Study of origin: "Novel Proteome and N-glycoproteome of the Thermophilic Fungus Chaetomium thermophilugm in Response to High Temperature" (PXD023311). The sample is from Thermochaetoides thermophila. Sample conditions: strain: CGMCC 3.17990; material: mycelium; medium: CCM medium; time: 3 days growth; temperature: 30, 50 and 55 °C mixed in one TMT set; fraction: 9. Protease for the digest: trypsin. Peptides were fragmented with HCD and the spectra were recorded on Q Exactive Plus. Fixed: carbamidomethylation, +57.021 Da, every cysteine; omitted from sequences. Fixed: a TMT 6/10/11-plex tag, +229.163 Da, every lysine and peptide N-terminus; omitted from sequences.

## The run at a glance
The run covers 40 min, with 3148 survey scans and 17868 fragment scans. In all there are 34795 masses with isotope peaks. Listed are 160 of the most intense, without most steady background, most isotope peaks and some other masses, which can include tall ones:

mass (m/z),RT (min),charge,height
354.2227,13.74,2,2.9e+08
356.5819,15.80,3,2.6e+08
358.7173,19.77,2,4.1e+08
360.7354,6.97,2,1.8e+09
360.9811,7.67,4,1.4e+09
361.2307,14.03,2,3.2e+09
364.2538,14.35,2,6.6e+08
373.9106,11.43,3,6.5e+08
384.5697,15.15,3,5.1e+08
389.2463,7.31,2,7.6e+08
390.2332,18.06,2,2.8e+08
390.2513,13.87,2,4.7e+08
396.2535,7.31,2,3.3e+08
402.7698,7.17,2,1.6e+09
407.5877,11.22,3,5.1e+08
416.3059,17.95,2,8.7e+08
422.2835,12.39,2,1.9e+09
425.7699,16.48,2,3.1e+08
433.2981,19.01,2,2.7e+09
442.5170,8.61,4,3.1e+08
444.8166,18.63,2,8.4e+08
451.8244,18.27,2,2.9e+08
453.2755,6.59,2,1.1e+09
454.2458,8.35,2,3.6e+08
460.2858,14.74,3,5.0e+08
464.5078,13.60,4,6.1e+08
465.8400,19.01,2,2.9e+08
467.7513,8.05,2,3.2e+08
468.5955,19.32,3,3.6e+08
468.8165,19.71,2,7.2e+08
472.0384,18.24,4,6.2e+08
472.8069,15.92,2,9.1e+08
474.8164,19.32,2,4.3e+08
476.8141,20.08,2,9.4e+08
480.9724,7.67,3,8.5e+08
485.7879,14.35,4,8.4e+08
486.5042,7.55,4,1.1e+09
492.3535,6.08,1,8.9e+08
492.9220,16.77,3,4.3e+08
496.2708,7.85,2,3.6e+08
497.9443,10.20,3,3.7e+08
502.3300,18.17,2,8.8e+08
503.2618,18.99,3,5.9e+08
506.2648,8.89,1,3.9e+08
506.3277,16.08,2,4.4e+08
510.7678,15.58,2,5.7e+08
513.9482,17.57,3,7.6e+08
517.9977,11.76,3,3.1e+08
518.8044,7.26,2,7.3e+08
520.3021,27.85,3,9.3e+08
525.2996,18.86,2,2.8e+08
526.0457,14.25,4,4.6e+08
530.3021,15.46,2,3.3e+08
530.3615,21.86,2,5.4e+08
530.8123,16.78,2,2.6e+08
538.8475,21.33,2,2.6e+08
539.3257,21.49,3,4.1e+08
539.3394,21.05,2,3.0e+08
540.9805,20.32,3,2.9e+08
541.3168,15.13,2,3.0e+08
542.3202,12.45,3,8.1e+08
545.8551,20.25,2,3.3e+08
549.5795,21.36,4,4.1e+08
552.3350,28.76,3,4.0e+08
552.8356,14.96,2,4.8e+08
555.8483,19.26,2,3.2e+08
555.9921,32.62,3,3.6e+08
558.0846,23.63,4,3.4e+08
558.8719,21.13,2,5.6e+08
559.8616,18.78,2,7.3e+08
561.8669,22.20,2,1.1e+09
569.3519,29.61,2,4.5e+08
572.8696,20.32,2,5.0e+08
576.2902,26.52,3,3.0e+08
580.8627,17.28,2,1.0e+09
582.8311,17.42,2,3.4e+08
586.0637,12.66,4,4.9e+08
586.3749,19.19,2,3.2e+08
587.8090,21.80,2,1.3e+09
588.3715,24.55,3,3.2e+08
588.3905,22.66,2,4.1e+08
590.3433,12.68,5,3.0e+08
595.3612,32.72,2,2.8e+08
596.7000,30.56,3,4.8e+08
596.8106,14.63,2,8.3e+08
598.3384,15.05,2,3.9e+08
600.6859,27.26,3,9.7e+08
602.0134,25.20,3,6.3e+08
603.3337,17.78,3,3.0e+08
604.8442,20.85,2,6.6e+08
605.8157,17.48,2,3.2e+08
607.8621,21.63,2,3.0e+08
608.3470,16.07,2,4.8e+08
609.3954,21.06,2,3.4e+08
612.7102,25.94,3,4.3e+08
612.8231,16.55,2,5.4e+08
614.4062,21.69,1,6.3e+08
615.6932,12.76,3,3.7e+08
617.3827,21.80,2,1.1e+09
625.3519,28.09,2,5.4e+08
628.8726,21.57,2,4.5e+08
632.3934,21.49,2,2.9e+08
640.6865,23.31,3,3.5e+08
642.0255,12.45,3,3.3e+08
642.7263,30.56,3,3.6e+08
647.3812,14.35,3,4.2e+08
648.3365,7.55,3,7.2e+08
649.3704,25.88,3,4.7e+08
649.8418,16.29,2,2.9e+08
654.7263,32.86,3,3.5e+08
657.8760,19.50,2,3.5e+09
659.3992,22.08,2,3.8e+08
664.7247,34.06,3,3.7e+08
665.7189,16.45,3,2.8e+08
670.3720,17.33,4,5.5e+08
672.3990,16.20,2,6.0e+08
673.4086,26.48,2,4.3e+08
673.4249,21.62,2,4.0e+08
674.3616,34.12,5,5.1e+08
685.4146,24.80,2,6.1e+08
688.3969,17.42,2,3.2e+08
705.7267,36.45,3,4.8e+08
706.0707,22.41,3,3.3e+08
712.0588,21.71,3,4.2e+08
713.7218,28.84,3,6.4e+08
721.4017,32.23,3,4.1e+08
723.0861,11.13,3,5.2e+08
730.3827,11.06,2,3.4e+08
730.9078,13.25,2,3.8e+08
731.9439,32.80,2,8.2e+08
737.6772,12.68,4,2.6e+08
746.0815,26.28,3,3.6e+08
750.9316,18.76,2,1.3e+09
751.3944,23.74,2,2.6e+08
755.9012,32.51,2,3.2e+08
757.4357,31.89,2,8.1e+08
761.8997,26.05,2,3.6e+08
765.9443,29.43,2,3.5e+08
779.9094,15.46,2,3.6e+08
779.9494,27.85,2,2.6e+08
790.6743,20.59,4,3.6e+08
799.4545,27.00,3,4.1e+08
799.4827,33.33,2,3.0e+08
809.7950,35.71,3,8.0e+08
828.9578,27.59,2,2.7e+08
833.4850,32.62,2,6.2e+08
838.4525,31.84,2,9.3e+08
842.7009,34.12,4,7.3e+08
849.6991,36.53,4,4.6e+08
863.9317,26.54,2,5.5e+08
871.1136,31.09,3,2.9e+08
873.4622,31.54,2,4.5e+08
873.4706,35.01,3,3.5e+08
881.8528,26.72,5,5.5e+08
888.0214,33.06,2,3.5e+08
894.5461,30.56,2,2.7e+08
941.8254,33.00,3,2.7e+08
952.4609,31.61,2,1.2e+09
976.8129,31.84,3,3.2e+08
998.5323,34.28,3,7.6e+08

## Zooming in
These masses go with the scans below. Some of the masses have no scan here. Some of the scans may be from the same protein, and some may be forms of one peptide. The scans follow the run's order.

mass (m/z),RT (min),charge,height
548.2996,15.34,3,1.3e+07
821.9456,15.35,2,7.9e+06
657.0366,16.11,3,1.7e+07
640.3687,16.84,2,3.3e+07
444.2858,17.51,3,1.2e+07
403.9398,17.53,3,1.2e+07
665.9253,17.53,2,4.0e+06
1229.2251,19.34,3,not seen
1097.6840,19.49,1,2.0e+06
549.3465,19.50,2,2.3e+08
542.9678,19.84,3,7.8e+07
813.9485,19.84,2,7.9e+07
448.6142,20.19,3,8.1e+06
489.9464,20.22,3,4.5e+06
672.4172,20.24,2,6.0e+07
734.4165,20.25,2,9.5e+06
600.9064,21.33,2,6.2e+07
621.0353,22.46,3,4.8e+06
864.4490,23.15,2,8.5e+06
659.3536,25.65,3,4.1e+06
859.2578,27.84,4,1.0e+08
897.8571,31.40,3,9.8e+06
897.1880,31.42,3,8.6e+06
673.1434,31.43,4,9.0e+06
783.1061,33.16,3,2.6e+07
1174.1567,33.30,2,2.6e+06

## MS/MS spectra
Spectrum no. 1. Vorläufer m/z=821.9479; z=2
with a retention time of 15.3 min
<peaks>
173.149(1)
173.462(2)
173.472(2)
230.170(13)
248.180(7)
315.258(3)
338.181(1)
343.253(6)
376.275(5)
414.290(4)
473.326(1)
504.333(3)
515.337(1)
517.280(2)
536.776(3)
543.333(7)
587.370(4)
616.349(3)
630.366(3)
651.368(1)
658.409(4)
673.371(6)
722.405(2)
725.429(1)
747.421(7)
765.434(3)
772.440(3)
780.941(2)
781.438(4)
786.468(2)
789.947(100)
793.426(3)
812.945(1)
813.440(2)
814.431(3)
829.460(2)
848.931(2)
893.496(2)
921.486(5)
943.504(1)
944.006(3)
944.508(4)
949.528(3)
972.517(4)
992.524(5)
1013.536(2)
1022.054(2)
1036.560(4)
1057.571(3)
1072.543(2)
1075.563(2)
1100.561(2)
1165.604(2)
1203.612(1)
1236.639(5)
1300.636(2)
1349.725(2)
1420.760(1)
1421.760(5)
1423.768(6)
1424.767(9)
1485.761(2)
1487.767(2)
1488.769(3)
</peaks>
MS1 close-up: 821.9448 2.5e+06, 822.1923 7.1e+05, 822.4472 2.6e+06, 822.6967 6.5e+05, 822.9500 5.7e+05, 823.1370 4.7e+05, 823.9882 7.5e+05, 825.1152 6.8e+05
Assignments: 376.275 -> y1, 504.333 -> y2, 651.368 -> y3, 722.405 -> y4, 1013.536 -> y6, 1100.561 -> y7, 1300.636 -> y9, 343.253 -> b1, 414.290 -> b2, 543.333 -> b3, 630.366 -> b4, 793.426 -> b5, 921.486 -> b6, 992.524 -> b7, 587.370 -> y3-CH4SO, 658.409 -> y4-CH4SO, 786.468 -> y5-CH4SO, 949.528 -> y6-CH4SO, 1036.560 -> y7-CH4SO, 1165.604 -> y8-CH4SO, 1236.639 -> y9-CH4SO, 1075.563 -> b8-CH4SO, 1203.612 -> b9-CH4SO, 315.258 -> a1, 515.337 -> a3, 765.434 -> a5, 893.496 -> a6, 789.947 -> precursor-CH4SO^2, 812.945 -> precursor-H2O^2, 230.170 -> cleaved tag, 813.440 -> precursor-H2O^2 isotope
Candidate peptides:
1. LAESYQAM[+15.9949]QK	high
Source protein: Nascent polypeptide-associated complex subunit beta (CTHT_0014390, G0S1Q0, Chaetomium thermophilum)

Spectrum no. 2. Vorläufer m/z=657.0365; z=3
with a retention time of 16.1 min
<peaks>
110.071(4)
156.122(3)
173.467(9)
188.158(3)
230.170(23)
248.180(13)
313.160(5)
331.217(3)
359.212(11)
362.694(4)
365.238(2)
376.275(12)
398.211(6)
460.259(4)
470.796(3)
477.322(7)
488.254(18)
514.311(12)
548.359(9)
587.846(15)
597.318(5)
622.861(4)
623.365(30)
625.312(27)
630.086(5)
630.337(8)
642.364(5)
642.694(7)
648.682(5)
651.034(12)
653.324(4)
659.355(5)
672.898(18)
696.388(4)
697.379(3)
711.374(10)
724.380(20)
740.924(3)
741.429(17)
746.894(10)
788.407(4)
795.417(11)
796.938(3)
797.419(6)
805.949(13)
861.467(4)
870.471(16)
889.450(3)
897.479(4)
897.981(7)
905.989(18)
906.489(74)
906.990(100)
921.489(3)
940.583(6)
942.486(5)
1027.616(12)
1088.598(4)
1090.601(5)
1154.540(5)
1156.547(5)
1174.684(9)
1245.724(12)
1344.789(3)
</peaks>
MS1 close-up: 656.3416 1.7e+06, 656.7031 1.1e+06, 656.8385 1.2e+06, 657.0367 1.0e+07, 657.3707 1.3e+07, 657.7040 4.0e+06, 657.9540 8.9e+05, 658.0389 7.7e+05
Assignments: -
Candidate peptides: unidentified

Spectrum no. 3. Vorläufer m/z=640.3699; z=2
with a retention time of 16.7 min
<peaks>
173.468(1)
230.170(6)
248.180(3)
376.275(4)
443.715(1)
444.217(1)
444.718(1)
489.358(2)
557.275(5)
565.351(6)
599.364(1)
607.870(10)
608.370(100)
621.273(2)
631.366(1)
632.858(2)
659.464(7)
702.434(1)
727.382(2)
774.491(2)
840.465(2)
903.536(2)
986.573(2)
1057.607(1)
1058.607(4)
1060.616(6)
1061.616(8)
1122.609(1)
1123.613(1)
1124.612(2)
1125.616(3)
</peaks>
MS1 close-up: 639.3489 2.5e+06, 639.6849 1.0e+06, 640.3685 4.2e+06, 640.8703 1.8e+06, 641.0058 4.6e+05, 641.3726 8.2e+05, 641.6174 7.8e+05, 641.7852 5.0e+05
Assignments: 376.275 -> y1, 489.358 -> y2, 659.464 -> y4, 774.491 -> y5, 903.536 -> y6, 621.273 -> b3, 557.275 -> b3-CH4SO, 727.382 -> b5-CH4SO, 840.465 -> b6-CH4SO, 608.370 -> precursor-CH4SO^2, 631.366 -> precursor-H2O^2, 230.170 -> cleaved tag
Candidate peptides:
1. M[+15.9949]EDGLIK	fairly high
Source protein: acetyl-CoA C-acetyltransferase (CTHT_0034340, G0S665, Chaetomium thermophilum)

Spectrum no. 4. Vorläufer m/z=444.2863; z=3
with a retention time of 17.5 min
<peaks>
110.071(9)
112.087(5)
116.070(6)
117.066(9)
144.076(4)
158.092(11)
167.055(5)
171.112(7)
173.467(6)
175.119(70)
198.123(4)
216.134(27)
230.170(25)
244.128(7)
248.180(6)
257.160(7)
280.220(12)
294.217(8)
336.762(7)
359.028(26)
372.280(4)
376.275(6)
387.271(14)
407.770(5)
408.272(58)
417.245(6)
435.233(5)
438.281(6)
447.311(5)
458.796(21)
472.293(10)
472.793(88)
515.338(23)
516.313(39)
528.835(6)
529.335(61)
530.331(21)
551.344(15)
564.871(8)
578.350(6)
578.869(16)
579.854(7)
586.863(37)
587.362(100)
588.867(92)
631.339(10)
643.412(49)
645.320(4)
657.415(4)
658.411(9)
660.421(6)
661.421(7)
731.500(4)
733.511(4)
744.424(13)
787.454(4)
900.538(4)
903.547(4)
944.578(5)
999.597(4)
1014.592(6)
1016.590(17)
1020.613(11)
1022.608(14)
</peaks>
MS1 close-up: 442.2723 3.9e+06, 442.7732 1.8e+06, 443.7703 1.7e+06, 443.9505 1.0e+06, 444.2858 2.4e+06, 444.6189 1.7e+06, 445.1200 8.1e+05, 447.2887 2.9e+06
Assignments: 175.119 -> y1, 387.271 -> y3, 516.313 -> y4, 631.339 -> y5, 744.424 -> y6, 294.217 -> b1^2, 408.272 -> b3^2, 944.578 -> b4, 472.793 -> b4^2, 529.335 -> b5^2, 578.869 -> b6^2, 158.092 -> y1-NH3, 257.160 -> y2-NH3, 438.281 -> precursor-H2O^3, 112.087 -> immonium R-NH3, 230.170 -> cleaved tag
Candidate peptides:
1. KLDELVR	high
Source protein: Transcription initiation factor TFIID subunit 12 domain-containing protein (CTHT_0016500, G0S2A1, Chaetomium thermophilum)

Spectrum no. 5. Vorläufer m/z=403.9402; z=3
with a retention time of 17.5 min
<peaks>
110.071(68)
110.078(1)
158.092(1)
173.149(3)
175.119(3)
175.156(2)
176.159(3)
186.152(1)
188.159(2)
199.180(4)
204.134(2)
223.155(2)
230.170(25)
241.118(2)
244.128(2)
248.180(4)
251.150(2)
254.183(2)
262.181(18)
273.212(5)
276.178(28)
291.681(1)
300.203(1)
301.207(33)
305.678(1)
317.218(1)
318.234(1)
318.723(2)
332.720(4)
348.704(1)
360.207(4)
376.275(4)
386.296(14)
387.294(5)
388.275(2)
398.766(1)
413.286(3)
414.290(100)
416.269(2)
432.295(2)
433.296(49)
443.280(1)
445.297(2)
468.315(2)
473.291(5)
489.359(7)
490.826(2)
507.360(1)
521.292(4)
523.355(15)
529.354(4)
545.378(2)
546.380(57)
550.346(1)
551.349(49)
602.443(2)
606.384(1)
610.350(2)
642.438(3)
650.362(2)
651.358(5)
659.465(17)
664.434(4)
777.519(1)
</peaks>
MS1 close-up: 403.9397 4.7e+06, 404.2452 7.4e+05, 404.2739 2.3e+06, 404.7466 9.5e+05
Assignments: 376.275 -> y1, 433.296 -> y2, 546.380 -> y3, 659.465 -> y4, 398.766 -> y5^2, 414.290 -> b2, 551.349 -> b3, 276.178 -> b3^2, 664.434 -> b4, 332.720 -> b4^2, 777.519 -> b5, 416.269 -> y2-NH3, 529.354 -> y3-NH3, 642.438 -> y4-NH3, 386.296 -> a2, 523.355 -> a3, 223.155 -> internal-HL-CO, 251.150 -> internal-HL, 110.071 -> immonium H, 230.170 -> cleaved tag
Candidate peptides:
1. IAHLLGK	low
2. IHALLGK	very low

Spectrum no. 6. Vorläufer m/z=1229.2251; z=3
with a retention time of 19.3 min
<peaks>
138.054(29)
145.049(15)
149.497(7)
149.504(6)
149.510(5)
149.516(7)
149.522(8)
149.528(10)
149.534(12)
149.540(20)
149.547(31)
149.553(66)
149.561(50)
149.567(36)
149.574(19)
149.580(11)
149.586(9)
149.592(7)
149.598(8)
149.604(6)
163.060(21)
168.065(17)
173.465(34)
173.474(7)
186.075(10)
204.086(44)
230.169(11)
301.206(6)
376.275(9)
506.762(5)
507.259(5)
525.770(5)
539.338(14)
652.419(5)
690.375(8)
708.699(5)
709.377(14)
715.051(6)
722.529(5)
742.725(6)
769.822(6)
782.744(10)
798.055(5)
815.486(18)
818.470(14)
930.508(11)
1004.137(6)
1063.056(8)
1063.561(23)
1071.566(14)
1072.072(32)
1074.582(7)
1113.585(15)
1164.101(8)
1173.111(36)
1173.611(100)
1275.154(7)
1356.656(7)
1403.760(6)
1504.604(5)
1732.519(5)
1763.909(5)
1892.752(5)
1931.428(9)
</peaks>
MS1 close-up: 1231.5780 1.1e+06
Assignments: -
Candidate peptides: unknown

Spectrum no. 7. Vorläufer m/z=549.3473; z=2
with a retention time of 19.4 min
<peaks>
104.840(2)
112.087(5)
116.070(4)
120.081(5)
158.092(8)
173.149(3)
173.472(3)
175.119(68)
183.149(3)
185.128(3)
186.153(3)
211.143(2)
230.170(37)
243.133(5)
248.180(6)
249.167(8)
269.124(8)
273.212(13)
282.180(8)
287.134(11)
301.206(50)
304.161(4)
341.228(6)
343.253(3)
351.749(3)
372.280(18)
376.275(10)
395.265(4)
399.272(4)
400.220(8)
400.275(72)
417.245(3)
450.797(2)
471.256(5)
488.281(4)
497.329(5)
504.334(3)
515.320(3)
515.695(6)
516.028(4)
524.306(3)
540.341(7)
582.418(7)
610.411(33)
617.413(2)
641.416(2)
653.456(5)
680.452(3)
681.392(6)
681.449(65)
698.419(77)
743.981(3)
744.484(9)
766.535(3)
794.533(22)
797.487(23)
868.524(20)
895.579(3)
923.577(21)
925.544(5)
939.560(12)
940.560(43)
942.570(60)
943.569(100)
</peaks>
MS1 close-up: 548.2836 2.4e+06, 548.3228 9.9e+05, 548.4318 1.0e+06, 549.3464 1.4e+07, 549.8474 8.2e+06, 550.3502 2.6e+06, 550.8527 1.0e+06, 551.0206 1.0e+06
Assignments: 175.119 -> y1, 304.161 -> y2, 417.245 -> y3, 488.281 -> y4, 698.419 -> y6, 797.487 -> y7, 301.206 -> b1, 400.275 -> b2, 497.329 -> b3, 610.411 -> b4, 681.449 -> b5, 794.533 -> b6, 923.577 -> b7, 158.092 -> y1-NH3, 287.134 -> y2-NH3, 400.220 -> y3-NH3, 471.256 -> y4-NH3, 681.392 -> y6-NH3, 273.212 -> a1, 372.280 -> a2, 582.418 -> a4, 653.456 -> a5, 766.535 -> a6, 895.579 -> a7, 540.341 -> precursor-H2O^2, 183.149 -> internal-PI-CO, 185.128 -> internal-IA, 211.143 -> internal-PI, 243.133 -> internal-LE, 282.180 -> internal-PIA, 395.265 -> internal-PIAL, 524.306 -> internal-PIALE, 112.087 -> immonium R-NH3, 230.170 -> cleaved tag
Candidate peptides:
1. AVPIALER	high
Source protein: acetyl-CoA C-acetyltransferase (CTHT_0034340, G0S665, Chaetomium thermophilum)

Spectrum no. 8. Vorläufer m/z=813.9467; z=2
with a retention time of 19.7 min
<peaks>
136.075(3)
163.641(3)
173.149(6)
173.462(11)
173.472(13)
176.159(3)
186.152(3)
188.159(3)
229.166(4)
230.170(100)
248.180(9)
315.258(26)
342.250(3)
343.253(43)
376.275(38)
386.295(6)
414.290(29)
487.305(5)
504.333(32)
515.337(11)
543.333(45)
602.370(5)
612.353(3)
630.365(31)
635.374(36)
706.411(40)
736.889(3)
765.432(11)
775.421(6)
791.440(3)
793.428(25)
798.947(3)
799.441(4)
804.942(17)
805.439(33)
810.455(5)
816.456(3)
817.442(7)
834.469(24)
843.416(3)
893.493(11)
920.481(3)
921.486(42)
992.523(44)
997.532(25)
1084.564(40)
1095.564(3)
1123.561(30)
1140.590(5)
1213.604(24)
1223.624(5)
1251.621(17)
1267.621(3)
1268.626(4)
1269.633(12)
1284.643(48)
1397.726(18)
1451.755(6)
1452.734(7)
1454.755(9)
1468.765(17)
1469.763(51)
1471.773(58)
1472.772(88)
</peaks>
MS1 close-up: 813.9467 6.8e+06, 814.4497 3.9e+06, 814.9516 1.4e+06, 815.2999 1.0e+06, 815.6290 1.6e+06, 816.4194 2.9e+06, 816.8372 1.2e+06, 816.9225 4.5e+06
Relative to scan 1, this peptide measures about 16.00 Da lighter. Recurring here: scan 1's b2, b3, b4, b5, b6, b7, y1 and y2. Shifted by that mass: scan 1's y3 to 635.374, y4 to 706.411, y6 to 997.532, y7 to 1084.564, y9 to 1284.643.
Assignments: 376.275 -> y1, 504.333 -> y2, 635.374 -> y3, 706.411 -> y4, 834.469 -> y5, 997.532 -> y6, 1084.564 -> y7, 1213.604 -> y8, 1284.643 -> y9, 343.253 -> b1, 414.290 -> b2, 543.333 -> b3, 630.365 -> b4, 793.428 -> b5, 921.486 -> b6, 992.523 -> b7, 1123.561 -> b8, 1251.621 -> b9, 487.305 -> y2-NH3, 817.442 -> y5-NH3, 1267.621 -> y9-NH3, 612.353 -> b4-H2O, 775.421 -> b5-H2O, 315.258 -> a1, 386.295 -> a2, 515.337 -> a3, 602.370 -> a4, 765.432 -> a5, 893.493 -> a6, 1095.564 -> a8, 1223.624 -> a9, 804.942 -> precursor-H2O^2, 805.439 -> precursor-NH3^2, 136.075 -> immonium Y, 230.170 -> cleaved tag, 1268.626 -> y9-NH3 isotope
Candidate peptides:
1. LAESYQAMQK	high
Source protein: Nascent polypeptide-associated complex subunit beta (CTHT_0014390, G0S1Q0, Chaetomium thermophilum)

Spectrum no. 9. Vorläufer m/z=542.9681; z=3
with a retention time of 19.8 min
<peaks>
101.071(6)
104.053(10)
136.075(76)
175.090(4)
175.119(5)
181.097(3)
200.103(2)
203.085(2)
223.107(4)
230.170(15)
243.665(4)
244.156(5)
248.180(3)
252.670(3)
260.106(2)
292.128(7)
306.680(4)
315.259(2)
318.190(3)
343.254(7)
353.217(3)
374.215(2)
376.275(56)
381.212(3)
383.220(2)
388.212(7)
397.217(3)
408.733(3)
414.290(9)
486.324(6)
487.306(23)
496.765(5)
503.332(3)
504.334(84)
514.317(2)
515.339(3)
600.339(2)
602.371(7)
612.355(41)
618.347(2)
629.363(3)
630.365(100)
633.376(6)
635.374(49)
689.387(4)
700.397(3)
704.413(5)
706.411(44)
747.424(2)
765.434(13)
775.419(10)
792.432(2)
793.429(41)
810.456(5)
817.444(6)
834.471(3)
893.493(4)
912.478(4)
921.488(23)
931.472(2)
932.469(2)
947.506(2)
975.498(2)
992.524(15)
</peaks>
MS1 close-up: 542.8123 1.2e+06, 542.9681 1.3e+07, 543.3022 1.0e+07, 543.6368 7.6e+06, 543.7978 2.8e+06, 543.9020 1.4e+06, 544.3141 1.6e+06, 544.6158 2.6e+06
The same neutral mass as scan 8, in a different charge state and at about the same time. Recurring here: that scan's b5, b6, b7, y1, y2, y3, y4 and y5.
Assignments: 376.275 -> y1, 504.334 -> y2, 252.670 -> y2^2, 635.374 -> y3, 318.190 -> y3^2, 706.411 -> y4, 834.471 -> y5, 343.254 -> b1, 414.290 -> b2, 630.365 -> b4, 793.429 -> b5, 921.488 -> b6, 992.524 -> b7, 486.324 -> y2-H2O, 487.306 -> y2-NH3, 244.156 -> y2-NH3^2, 618.347 -> y3-NH3, 689.387 -> y4-NH3, 817.444 -> y5-NH3, 612.355 -> b4-H2O, 775.419 -> b5-H2O, 975.498 -> b7-NH3, 315.259 -> a1, 515.339 -> a3, 602.371 -> a4, 765.434 -> a5, 893.493 -> a6, 175.090 -> internal-AM-CO, 200.103 -> internal-QA, 203.085 -> internal-AM, 260.106 -> internal-MQ, 292.128 -> internal-YQ, 101.071 -> immonium Q, 104.053 -> immonium M, 136.075 -> immonium Y, 230.170 -> cleaved tag
Candidate peptides:
1. LAESYQAMQK	high
Source protein: Nascent polypeptide-associated complex subunit beta (CTHT_0014390, G0S1Q0, Chaetomium thermophilum)

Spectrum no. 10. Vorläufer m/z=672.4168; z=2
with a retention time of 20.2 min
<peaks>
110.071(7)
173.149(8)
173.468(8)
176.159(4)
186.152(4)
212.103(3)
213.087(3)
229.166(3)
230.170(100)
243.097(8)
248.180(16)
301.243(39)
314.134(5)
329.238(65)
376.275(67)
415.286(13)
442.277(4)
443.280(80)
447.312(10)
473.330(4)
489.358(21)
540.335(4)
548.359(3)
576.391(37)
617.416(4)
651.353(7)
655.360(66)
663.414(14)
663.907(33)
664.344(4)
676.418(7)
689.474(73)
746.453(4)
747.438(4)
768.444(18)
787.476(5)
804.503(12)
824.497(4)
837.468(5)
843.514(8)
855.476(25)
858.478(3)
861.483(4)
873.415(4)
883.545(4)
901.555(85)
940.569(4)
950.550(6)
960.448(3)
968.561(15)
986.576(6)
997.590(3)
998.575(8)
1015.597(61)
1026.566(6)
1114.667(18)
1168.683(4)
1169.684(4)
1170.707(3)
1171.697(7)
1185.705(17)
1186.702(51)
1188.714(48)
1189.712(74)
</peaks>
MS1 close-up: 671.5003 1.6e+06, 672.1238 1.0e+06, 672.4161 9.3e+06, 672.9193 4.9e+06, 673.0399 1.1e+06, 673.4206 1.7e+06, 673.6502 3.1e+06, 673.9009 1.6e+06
Assignments: 376.275 -> y1, 489.358 -> y2, 576.391 -> y3, 689.474 -> y4, 804.503 -> y5, 901.555 -> y6, 1015.597 -> y7, 329.238 -> b1, 443.280 -> b2, 540.335 -> b3, 655.360 -> b4, 768.444 -> b5, 855.476 -> b6, 968.561 -> b7, 787.476 -> y5-NH3, 883.545 -> y6-H2O, 442.277 -> y6-H2O^2, 997.590 -> y7-H2O, 998.575 -> y7-NH3, 837.468 -> b6-H2O, 950.550 -> b7-H2O, 301.243 -> a1, 415.286 -> a2, 940.569 -> a7, 663.414 -> precursor-H2O^2, 663.907 -> precursor-NH3^2, 212.103 -> internal-NP, 213.087 -> internal-PD, 230.170 -> cleaved tag
Candidate peptides:
1. VNPDLSIK	high
Source protein: Single-stranded DNA binding protein 12k chain-like protein (CTHT_0028860, G0S7U6, Chaetomium thermophilum)

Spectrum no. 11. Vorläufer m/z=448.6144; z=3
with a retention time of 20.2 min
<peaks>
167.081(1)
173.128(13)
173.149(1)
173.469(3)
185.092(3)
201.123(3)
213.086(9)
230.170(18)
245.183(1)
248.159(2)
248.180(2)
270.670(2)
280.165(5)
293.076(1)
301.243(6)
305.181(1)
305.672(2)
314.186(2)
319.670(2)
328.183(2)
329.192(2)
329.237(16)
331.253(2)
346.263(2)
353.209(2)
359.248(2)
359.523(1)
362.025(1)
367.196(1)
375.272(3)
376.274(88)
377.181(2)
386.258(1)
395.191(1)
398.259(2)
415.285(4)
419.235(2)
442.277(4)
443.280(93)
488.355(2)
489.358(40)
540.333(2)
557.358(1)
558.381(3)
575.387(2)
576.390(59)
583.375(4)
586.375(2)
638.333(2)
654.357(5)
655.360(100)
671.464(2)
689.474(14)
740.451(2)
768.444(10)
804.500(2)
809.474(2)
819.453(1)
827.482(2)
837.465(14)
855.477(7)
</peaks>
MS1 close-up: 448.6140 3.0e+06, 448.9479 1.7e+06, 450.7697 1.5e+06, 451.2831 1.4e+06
The same neutral mass as scan 10, at another charge and at about the same time. Recurring here: that scan's b4, b5, b6, y1, y2, y3, y4 and y5.
Assignments: 376.274 -> y1, 489.358 -> y2, 245.183 -> y2^2, 576.390 -> y3, 689.474 -> y4, 804.500 -> y5, 329.237 -> b1, 443.280 -> b2, 540.333 -> b3, 655.360 -> b4, 768.444 -> b5, 855.477 -> b6, 359.248 -> y1-NH3, 558.381 -> y3-H2O, 671.464 -> y4-H2O, 442.277 -> y6-H2O^2, 638.333 -> b4-NH3, 837.465 -> b6-H2O, 301.243 -> a1, 415.285 -> a2, 740.451 -> a5, 827.482 -> a6, 173.128 -> internal-LS-CO, 185.092 -> internal-PD-CO, 201.123 -> internal-LS, 213.086 -> internal-PD, 230.170 -> cleaved tag
Candidate peptides:
1. VNPDLSIK	high
Source protein: Single-stranded DNA binding protein 12k chain-like protein (CTHT_0028860, G0S7U6, Chaetomium thermophilum)

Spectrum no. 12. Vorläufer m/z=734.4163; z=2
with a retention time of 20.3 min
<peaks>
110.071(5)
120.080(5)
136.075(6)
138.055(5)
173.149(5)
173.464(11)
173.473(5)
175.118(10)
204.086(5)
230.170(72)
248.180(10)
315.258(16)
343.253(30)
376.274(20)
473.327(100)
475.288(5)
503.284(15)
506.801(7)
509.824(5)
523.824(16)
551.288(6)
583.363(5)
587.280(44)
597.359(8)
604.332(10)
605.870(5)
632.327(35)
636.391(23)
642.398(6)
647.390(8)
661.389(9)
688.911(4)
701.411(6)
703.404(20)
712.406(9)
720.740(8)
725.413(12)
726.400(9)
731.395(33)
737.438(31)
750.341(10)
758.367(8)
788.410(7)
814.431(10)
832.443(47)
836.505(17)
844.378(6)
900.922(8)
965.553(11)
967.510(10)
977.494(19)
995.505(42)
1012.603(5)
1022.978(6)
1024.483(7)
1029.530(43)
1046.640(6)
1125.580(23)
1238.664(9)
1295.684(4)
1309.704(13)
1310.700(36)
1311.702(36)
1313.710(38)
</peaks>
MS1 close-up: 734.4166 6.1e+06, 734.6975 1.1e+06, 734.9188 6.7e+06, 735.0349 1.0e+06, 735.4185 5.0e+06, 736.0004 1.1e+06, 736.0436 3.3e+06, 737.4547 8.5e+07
Assignments: 376.274 -> y1, 473.327 -> y2, 636.391 -> y3, 737.438 -> y4, 836.505 -> y5, 965.553 -> y6, 1125.580 -> y7, 343.253 -> b1, 503.284 -> b2, 632.327 -> b3, 731.395 -> b4, 832.443 -> b5, 995.505 -> b6, 814.431 -> b5-H2O, 977.494 -> b6-H2O, 315.258 -> a1, 475.288 -> a2, 604.332 -> a3, 703.404 -> a4, 967.510 -> a6, 725.413 -> precursor-H2O^2, 136.075 -> immonium Y, 230.170 -> cleaved tag
Candidate peptides:
1. LCEVTYPK	high
Source protein: Transmembrane 9 superfamily member (CTHT_0037530, G0S7Z3, Chaetomium thermophilum)

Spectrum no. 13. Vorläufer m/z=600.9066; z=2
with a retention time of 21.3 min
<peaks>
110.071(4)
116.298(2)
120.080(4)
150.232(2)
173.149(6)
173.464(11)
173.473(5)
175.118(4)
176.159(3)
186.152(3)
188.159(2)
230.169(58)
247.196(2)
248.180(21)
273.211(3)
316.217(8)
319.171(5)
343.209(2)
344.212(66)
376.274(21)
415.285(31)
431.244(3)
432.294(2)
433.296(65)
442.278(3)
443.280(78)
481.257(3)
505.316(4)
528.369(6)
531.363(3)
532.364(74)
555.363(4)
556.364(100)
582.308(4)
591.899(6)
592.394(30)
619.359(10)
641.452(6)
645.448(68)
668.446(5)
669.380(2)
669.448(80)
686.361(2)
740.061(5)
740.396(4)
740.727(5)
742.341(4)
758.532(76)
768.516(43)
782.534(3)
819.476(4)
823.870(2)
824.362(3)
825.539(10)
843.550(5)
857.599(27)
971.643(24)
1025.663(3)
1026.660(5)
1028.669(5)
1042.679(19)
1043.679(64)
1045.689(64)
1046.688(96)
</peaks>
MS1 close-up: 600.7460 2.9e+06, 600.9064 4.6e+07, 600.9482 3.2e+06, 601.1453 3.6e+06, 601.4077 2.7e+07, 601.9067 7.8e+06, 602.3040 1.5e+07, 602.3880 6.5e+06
Assignments: 376.274 -> y1, 433.296 -> y2, 532.364 -> y3, 645.448 -> y4, 758.532 -> y5, 857.599 -> y6, 344.212 -> b1, 443.280 -> b2, 556.364 -> b3, 669.448 -> b4, 768.516 -> b5, 825.539 -> b6, 316.217 -> a1, 415.285 -> a2, 528.369 -> a3, 641.452 -> a4, 591.899 -> precursor-H2O^2, 592.394 -> precursor-NH3^2, 230.169 -> cleaved tag
Candidate peptides:
1. NVLIVGK	high
Source protein: Single-stranded DNA binding protein 12k chain-like protein (CTHT_0028860, G0S7U6, Chaetomium thermophilum)

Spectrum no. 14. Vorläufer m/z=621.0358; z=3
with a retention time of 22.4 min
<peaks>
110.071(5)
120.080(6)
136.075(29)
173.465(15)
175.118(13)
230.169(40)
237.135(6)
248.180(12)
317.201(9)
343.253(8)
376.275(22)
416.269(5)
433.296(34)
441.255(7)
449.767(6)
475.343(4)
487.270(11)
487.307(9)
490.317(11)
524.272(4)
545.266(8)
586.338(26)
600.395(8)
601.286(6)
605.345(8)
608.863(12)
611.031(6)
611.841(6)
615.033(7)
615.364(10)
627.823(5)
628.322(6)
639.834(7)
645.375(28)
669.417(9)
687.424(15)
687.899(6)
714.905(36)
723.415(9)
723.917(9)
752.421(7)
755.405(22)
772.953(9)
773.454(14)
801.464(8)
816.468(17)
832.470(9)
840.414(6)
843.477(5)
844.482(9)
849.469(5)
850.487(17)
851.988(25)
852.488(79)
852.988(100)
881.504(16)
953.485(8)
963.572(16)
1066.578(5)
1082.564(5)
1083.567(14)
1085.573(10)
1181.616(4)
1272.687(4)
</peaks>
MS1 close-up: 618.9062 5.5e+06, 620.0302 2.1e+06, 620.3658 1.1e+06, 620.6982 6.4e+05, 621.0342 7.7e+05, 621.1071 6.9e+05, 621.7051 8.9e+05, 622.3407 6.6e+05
Assignments: 376.275 -> y1, 433.296 -> y2, 645.375 -> y4, 449.767 -> y6^2, 687.899 -> y10^2, 723.415 -> y11^2, 772.953 -> y12^2, 317.201 -> b1, 416.269 -> b2, 487.307 -> b3, 600.395 -> b4, 687.424 -> b5, 850.487 -> b6, 963.572 -> b7, 608.863 -> b9^2, 714.905 -> b11^2, 881.504 -> y6-NH3, 441.255 -> y6-NH3^2, 669.417 -> b5-H2O, 832.470 -> b6-H2O, 615.033 -> precursor-H2O^3, 615.364 -> precursor-NH3^3, 136.075 -> immonium Y, 230.169 -> cleaved tag, 723.917 -> y11^2 isotope, 773.454 -> y12^2 isotope
Candidate peptides:
1. SVALSYLPRPDGK	high
Source protein: Carboxylic ester hydrolase (CTHT_0020750, G0S3E7, Chaetomium thermophilum)

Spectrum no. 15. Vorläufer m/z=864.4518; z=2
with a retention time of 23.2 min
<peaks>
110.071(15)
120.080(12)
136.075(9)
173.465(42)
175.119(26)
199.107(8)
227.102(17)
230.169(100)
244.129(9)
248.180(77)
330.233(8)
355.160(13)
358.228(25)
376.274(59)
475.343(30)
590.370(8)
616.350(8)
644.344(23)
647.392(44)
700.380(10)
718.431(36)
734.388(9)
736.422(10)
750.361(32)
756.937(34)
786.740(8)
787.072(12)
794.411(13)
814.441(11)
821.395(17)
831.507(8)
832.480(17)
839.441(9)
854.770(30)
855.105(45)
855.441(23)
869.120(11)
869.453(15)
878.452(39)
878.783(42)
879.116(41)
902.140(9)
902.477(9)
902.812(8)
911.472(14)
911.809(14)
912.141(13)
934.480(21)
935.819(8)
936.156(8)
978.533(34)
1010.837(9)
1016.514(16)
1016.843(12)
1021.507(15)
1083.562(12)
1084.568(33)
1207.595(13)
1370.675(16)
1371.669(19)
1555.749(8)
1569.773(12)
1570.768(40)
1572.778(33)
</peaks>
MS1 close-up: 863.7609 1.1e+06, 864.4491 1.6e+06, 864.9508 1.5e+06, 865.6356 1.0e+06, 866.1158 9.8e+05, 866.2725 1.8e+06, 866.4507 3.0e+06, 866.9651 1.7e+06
Assignments: 175.119 -> y1, 794.411 -> y7, 978.533 -> y9, 1207.595 -> y11, 1370.675 -> y12, 358.228 -> b1, 750.361 -> b4, 821.395 -> b5, 934.480 -> b6, 1021.507 -> b7, 330.233 -> a1, 855.441 -> precursor-H2O^2, 120.080 -> immonium F, 136.075 -> immonium Y, 230.169 -> cleaved tag, 1371.669 -> y12 isotope
Candidate peptides:
1. QYNDAISFANTVR	high
Source protein: Transcription initiation factor TFIID subunit 12 domain-containing protein (CTHT_0016500, G0S2A1, Chaetomium thermophilum)

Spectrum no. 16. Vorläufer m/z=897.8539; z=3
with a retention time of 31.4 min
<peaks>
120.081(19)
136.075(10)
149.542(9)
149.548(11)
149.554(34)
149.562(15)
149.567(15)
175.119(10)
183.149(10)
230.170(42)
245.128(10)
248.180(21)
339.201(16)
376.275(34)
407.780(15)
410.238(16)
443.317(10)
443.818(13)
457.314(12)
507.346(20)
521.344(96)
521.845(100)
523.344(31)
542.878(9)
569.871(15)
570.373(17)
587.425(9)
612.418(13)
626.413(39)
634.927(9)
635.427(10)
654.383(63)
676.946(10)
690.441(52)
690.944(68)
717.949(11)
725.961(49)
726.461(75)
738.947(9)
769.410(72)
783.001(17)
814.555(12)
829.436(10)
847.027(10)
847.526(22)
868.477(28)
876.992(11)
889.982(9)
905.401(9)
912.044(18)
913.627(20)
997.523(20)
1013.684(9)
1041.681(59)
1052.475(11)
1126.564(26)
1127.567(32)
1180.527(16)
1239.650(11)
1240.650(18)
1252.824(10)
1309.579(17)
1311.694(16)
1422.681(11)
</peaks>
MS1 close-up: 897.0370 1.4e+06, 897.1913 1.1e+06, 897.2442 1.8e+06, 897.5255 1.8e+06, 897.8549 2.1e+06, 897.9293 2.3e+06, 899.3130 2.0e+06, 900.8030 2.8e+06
Assignments: 376.275 -> y1, 523.344 -> y2, 654.383 -> y3, 769.410 -> y4, 868.477 -> y5, 997.523 -> y6, 1126.564 -> y7, 1239.650 -> y8, 587.425 -> b1, 814.555 -> b3, 407.780 -> b3^2, 913.627 -> b4, 457.314 -> b4^2, 1041.681 -> b5, 521.344 -> b5^2, 569.871 -> b6^2, 626.413 -> b7^2, 690.441 -> b8^2, 725.961 -> b9^2, 847.027 -> b11^2, 1013.684 -> a5, 339.201 -> internal-QPI, 410.238 -> internal-PIQA, 120.081 -> immonium F, 230.170 -> cleaved tag, 521.845 -> b5^2 isotope, 570.373 -> b6^2 isotope, 690.944 -> b8^2 isotope, 726.461 -> b9^2 isotope, 847.526 -> b11^2 isotope, 1127.567 -> y7 isotope, 1240.650 -> y8 isotope
Candidate peptides:
1. KLNVQPIQAIEEVN[+0.9840]MFK isolated at M+2	fairly high
Source protein: Nascent polypeptide-associated complex subunit beta (CTHT_0014390, G0S1Q0, Chaetomium thermophilum)

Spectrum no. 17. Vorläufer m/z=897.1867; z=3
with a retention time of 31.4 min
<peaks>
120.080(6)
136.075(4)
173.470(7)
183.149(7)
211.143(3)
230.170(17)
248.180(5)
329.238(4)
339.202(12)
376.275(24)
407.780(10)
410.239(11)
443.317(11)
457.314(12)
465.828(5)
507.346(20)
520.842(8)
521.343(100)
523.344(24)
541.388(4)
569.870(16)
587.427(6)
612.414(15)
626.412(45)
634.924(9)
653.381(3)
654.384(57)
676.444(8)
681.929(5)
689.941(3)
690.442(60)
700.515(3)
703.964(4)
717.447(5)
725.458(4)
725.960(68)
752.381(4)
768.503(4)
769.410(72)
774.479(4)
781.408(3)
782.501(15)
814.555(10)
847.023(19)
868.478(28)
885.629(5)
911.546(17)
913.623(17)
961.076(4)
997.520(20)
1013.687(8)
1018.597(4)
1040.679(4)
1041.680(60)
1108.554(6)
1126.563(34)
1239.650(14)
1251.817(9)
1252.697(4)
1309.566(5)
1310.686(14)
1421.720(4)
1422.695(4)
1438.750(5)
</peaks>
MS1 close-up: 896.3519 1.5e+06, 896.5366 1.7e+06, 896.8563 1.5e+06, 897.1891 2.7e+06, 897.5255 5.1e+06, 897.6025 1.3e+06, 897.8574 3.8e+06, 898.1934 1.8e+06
Assignments: 376.275 -> y1, 523.344 -> y2, 654.384 -> y3, 769.410 -> y4, 868.478 -> y5, 997.520 -> y6, 1126.563 -> y7, 1239.650 -> y8, 1310.686 -> y9, 1438.750 -> y10, 587.427 -> b1, 700.515 -> b2, 814.555 -> b3, 407.780 -> b3^2, 913.623 -> b4, 457.314 -> b4^2, 1041.680 -> b5, 521.343 -> b5^2, 569.870 -> b6^2, 1251.817 -> b7, 626.412 -> b7^2, 690.442 -> b8^2, 725.960 -> b9^2, 782.501 -> b10^2, 847.023 -> b11^2, 911.546 -> b12^2, 961.076 -> b13^2, 1018.597 -> b14^2, 752.381 -> y4-NH3, 1108.554 -> y7-H2O, 1421.720 -> y10-NH3, 681.929 -> b8-NH3^2, 717.447 -> b9-NH3^2, 885.629 -> a4, 1013.687 -> a5, 183.149 -> internal-PI-CO, 211.143 -> internal-PI, 339.202 -> internal-QPI, 410.239 -> internal-PIQA, 120.080 -> immonium F, 230.170 -> cleaved tag
Candidate peptides:
1. KLNVQPIQAIEEVN[+0.9840]MFK	high
Source protein: Nascent polypeptide-associated complex subunit beta (CTHT_0014390, G0S1Q0, Chaetomium thermophilum)

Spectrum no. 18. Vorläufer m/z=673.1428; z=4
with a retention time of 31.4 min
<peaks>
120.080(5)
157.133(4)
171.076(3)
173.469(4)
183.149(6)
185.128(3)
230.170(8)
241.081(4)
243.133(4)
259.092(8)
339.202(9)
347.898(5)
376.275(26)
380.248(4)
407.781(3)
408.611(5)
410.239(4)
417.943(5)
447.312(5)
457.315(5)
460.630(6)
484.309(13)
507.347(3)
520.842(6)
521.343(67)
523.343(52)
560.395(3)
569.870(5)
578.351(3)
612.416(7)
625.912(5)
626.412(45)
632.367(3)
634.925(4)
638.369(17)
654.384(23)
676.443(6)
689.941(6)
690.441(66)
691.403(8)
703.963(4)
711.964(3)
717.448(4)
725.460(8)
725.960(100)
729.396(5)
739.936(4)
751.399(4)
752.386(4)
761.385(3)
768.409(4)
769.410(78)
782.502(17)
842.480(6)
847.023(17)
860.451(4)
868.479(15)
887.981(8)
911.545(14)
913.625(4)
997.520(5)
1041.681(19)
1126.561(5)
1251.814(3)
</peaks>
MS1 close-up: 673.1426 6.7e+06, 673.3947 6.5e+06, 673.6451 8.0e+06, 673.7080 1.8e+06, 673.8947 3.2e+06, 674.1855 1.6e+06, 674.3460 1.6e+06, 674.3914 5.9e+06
Same neutral mass as scan 17, in a different charge state and at about the same time. Recurring here: scan 17's b12^2, y1, y2, y3, y4, y5, y6 and y7.
Assignments: 376.275 -> y1, 523.343 -> y2, 654.384 -> y3, 769.410 -> y4, 868.479 -> y5, 997.520 -> y6, 1126.561 -> y7, 407.781 -> b3^2, 913.625 -> b4, 457.315 -> b4^2, 1041.681 -> b5, 521.343 -> b5^2, 569.870 -> b6^2, 1251.814 -> b7, 626.412 -> b7^2, 690.441 -> b8^2, 725.960 -> b9^2, 782.502 -> b10^2, 847.023 -> b11^2, 911.545 -> b12^2, 751.399 -> y4-H2O, 752.386 -> y4-NH3, 717.448 -> b9-NH3^2, 157.133 -> internal-AI-CO, 185.128 -> internal-AI, 241.081 -> internal-EE-H2O, 243.133 -> internal-IE, 259.092 -> internal-EE, 339.202 -> internal-QPI, 410.239 -> internal-PIQA, 120.080 -> immonium F, 230.170 -> cleaved tag
Candidate peptides:
1. KLNVQPIQAIEEVN[+0.9840]MFK	high
Source protein: Nascent polypeptide-associated complex subunit beta (CTHT_0014390, G0S1Q0, Chaetomium thermophilum)

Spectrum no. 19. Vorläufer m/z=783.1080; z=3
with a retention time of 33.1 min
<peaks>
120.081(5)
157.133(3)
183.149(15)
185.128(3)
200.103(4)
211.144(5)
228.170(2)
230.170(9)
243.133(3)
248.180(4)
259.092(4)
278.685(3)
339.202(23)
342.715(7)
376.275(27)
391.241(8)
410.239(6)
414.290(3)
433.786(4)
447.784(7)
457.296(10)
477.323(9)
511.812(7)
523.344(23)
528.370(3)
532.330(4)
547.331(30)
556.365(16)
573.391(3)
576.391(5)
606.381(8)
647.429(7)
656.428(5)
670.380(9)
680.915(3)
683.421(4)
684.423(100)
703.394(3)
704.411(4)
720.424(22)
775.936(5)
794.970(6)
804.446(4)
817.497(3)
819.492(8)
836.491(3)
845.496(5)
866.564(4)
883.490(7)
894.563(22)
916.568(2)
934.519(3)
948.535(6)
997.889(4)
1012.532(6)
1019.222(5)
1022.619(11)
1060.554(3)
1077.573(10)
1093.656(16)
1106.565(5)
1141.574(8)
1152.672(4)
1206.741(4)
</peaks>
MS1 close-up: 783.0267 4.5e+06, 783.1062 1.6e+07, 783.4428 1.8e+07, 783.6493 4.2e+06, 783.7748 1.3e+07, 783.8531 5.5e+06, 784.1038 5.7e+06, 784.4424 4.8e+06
Assignments: 376.275 -> y1, 523.344 -> y2, 670.380 -> y3, 883.490 -> y5, 1012.532 -> y6, 1141.574 -> y7, 457.296 -> b2, 556.365 -> b3, 684.423 -> b4, 894.563 -> b6, 1022.619 -> b7, 1093.656 -> b8, 1206.741 -> b9, 606.381 -> y3-CH4SO, 720.424 -> y4-CH4SO, 819.492 -> y5-CH4SO, 948.535 -> y6-CH4SO, 1077.573 -> y7-CH4SO, 528.370 -> a3, 656.428 -> a4, 866.564 -> a6, 157.133 -> internal-AI-CO, 183.149 -> internal-PI-CO, 185.128 -> internal-AI, 200.103 -> internal-QA, 211.144 -> internal-PI, 243.133 -> internal-IE, 259.092 -> internal-EE, 339.202 -> internal-QPI, 410.239 -> internal-PIQA, 120.081 -> immonium F, 230.170 -> cleaved tag
Candidate peptides:
1. LNVQPIQAIEEVNM[+15.9949]FK	high
Source protein: Nascent polypeptide-associated complex subunit beta (CTHT_0014390, G0S1Q0, Chaetomium thermophilum)

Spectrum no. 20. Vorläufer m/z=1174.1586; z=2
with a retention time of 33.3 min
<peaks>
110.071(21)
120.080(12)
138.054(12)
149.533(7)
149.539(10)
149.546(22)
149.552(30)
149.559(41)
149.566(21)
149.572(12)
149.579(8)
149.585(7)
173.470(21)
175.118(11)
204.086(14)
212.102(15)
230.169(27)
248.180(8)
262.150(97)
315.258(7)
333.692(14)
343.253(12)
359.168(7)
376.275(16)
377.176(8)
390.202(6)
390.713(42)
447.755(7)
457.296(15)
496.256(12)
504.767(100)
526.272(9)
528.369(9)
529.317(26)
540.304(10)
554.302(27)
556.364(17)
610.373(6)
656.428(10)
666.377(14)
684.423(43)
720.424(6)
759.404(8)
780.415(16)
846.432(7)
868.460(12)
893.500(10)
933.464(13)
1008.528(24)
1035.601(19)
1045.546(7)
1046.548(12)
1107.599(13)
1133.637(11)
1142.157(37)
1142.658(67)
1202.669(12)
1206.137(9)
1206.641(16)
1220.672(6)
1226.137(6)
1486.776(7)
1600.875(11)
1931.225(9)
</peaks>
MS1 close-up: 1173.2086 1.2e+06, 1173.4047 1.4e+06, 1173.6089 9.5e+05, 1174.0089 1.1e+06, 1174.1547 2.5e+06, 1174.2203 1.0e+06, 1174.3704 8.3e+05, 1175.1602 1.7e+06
Same neutral mass as scan 19, in a different charge state and at about the same time. Recurring here: scan 19's b2, b3, b4 and y1.
Assignments: 376.275 -> y1, 343.253 -> b1, 457.296 -> b2, 556.364 -> b3, 684.423 -> b4, 720.424 -> y4-CH4SO, 315.258 -> a1, 528.369 -> a3, 656.428 -> a4, 1142.157 -> precursor-CH4SO^2, 120.080 -> immonium F, 230.169 -> cleaved tag, 1142.658 -> precursor-CH4SO^2 isotope
Candidate peptides:
1. LNVQPIQAIEEVNM[+15.9949]FK	fairly high
Source protein: Nascent polypeptide-associated complex subunit beta (CTHT_0014390, G0S1Q0, Chaetomium thermophilum)

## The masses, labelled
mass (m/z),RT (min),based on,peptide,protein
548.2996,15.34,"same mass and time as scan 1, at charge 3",LAESYQAM[+15.9949]QK,Nascent polypeptide-associated complex subunit beta (G0S1Q0)
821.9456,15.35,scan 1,LAESYQAM[+15.9949]QK,Nascent polypeptide-associated complex subunit beta (G0S1Q0)
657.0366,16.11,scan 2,no label,-
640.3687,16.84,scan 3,M[+15.9949]EDGLIK,acetyl-CoA C-acetyltransferase (G0S665)
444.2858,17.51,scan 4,KLDELVR,Transcription initiation factor TFIID subunit 12 domain-containing protein (G0S2A1)
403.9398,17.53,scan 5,IAHLLGK (only a guess),-
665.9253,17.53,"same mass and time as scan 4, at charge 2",KLDELVR,Transcription initiation factor TFIID subunit 12 domain-containing protein (G0S2A1)
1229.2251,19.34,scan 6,no label,-
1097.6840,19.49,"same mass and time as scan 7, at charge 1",AVPIALER,acetyl-CoA C-acetyltransferase (G0S665)
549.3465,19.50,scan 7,AVPIALER,acetyl-CoA C-acetyltransferase (G0S665)
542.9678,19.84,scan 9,LAESYQAMQK,Nascent polypeptide-associated complex subunit beta (G0S1Q0)
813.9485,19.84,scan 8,LAESYQAMQK,Nascent polypeptide-associated complex subunit beta (G0S1Q0)
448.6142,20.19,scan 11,VNPDLSIK,Single-stranded DNA binding protein 12k chain-like protein (G0S7U6)
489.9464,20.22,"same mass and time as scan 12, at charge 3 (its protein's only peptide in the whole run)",LCEVTYPK,Transmembrane 9 superfamily member (G0S7Z3) (rests on one peptide)
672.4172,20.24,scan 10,VNPDLSIK,Single-stranded DNA binding protein 12k chain-like protein (G0S7U6)
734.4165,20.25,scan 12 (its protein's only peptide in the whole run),LCEVTYPK,Transmembrane 9 superfamily member (G0S7Z3) (rests on one peptide)
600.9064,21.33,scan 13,NVLIVGK,Single-stranded DNA binding protein 12k chain-like protein (G0S7U6)
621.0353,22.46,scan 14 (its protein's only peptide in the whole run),SVALSYLPRPDGK,Carboxylic ester hydrolase (G0S3E7) (rests on one peptide)
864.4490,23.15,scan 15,QYNDAISFANTVR,Transcription initiation factor TFIID subunit 12 domain-containing protein (G0S2A1)
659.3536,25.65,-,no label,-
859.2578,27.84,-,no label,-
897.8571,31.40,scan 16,KLNVQPIQAIEEVN[+0.9840]MFK isolated at M+2,Nascent polypeptide-associated complex subunit beta (G0S1Q0)
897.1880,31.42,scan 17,KLNVQPIQAIEEVN[+0.9840]MFK,Nascent polypeptide-associated complex subunit beta (G0S1Q0)
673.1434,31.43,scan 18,KLNVQPIQAIEEVN[+0.9840]MFK,Nascent polypeptide-associated complex subunit beta (G0S1Q0)
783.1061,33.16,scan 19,LNVQPIQAIEEVNM[+15.9949]FK,Nascent polypeptide-associated complex subunit beta (G0S1Q0)
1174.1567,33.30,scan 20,LNVQPIQAIEEVNM[+15.9949]FK,Nascent polypeptide-associated complex subunit beta (G0S1Q0)

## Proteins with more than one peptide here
- Scans 1, 8, 9, 16, 17, 18, 19 and 20: 3 peptides of Nascent polypeptide-associated complex subunit beta (CTHT_0014390, G0S1Q0, Chaetomium thermophilum). These scans cover residues 85-101 and 156-165 of its 215 residues.
- Scans 3 and 7: 2 peptides of acetyl-CoA C-acetyltransferase (CTHT_0034340, G0S665, Chaetomium thermophilum). These scans cover residues 171-177 and 330-337 of its 428 residues.
- Scans 4 and 15: 2 peptides of Transcription initiation factor TFIID subunit 12 domain-containing protein (CTHT_0016500, G0S2A1, Chaetomium thermophilum). These scans cover residues 332-344 and 658-664 of its 770 residues.
- Scans 10, 11 and 13: 2 peptides of Single-stranded DNA binding protein 12k chain-like protein (CTHT_0028860, G0S7U6, Chaetomium thermophilum). These scans cover residues 21-27 and 66-73 of its 105 residues.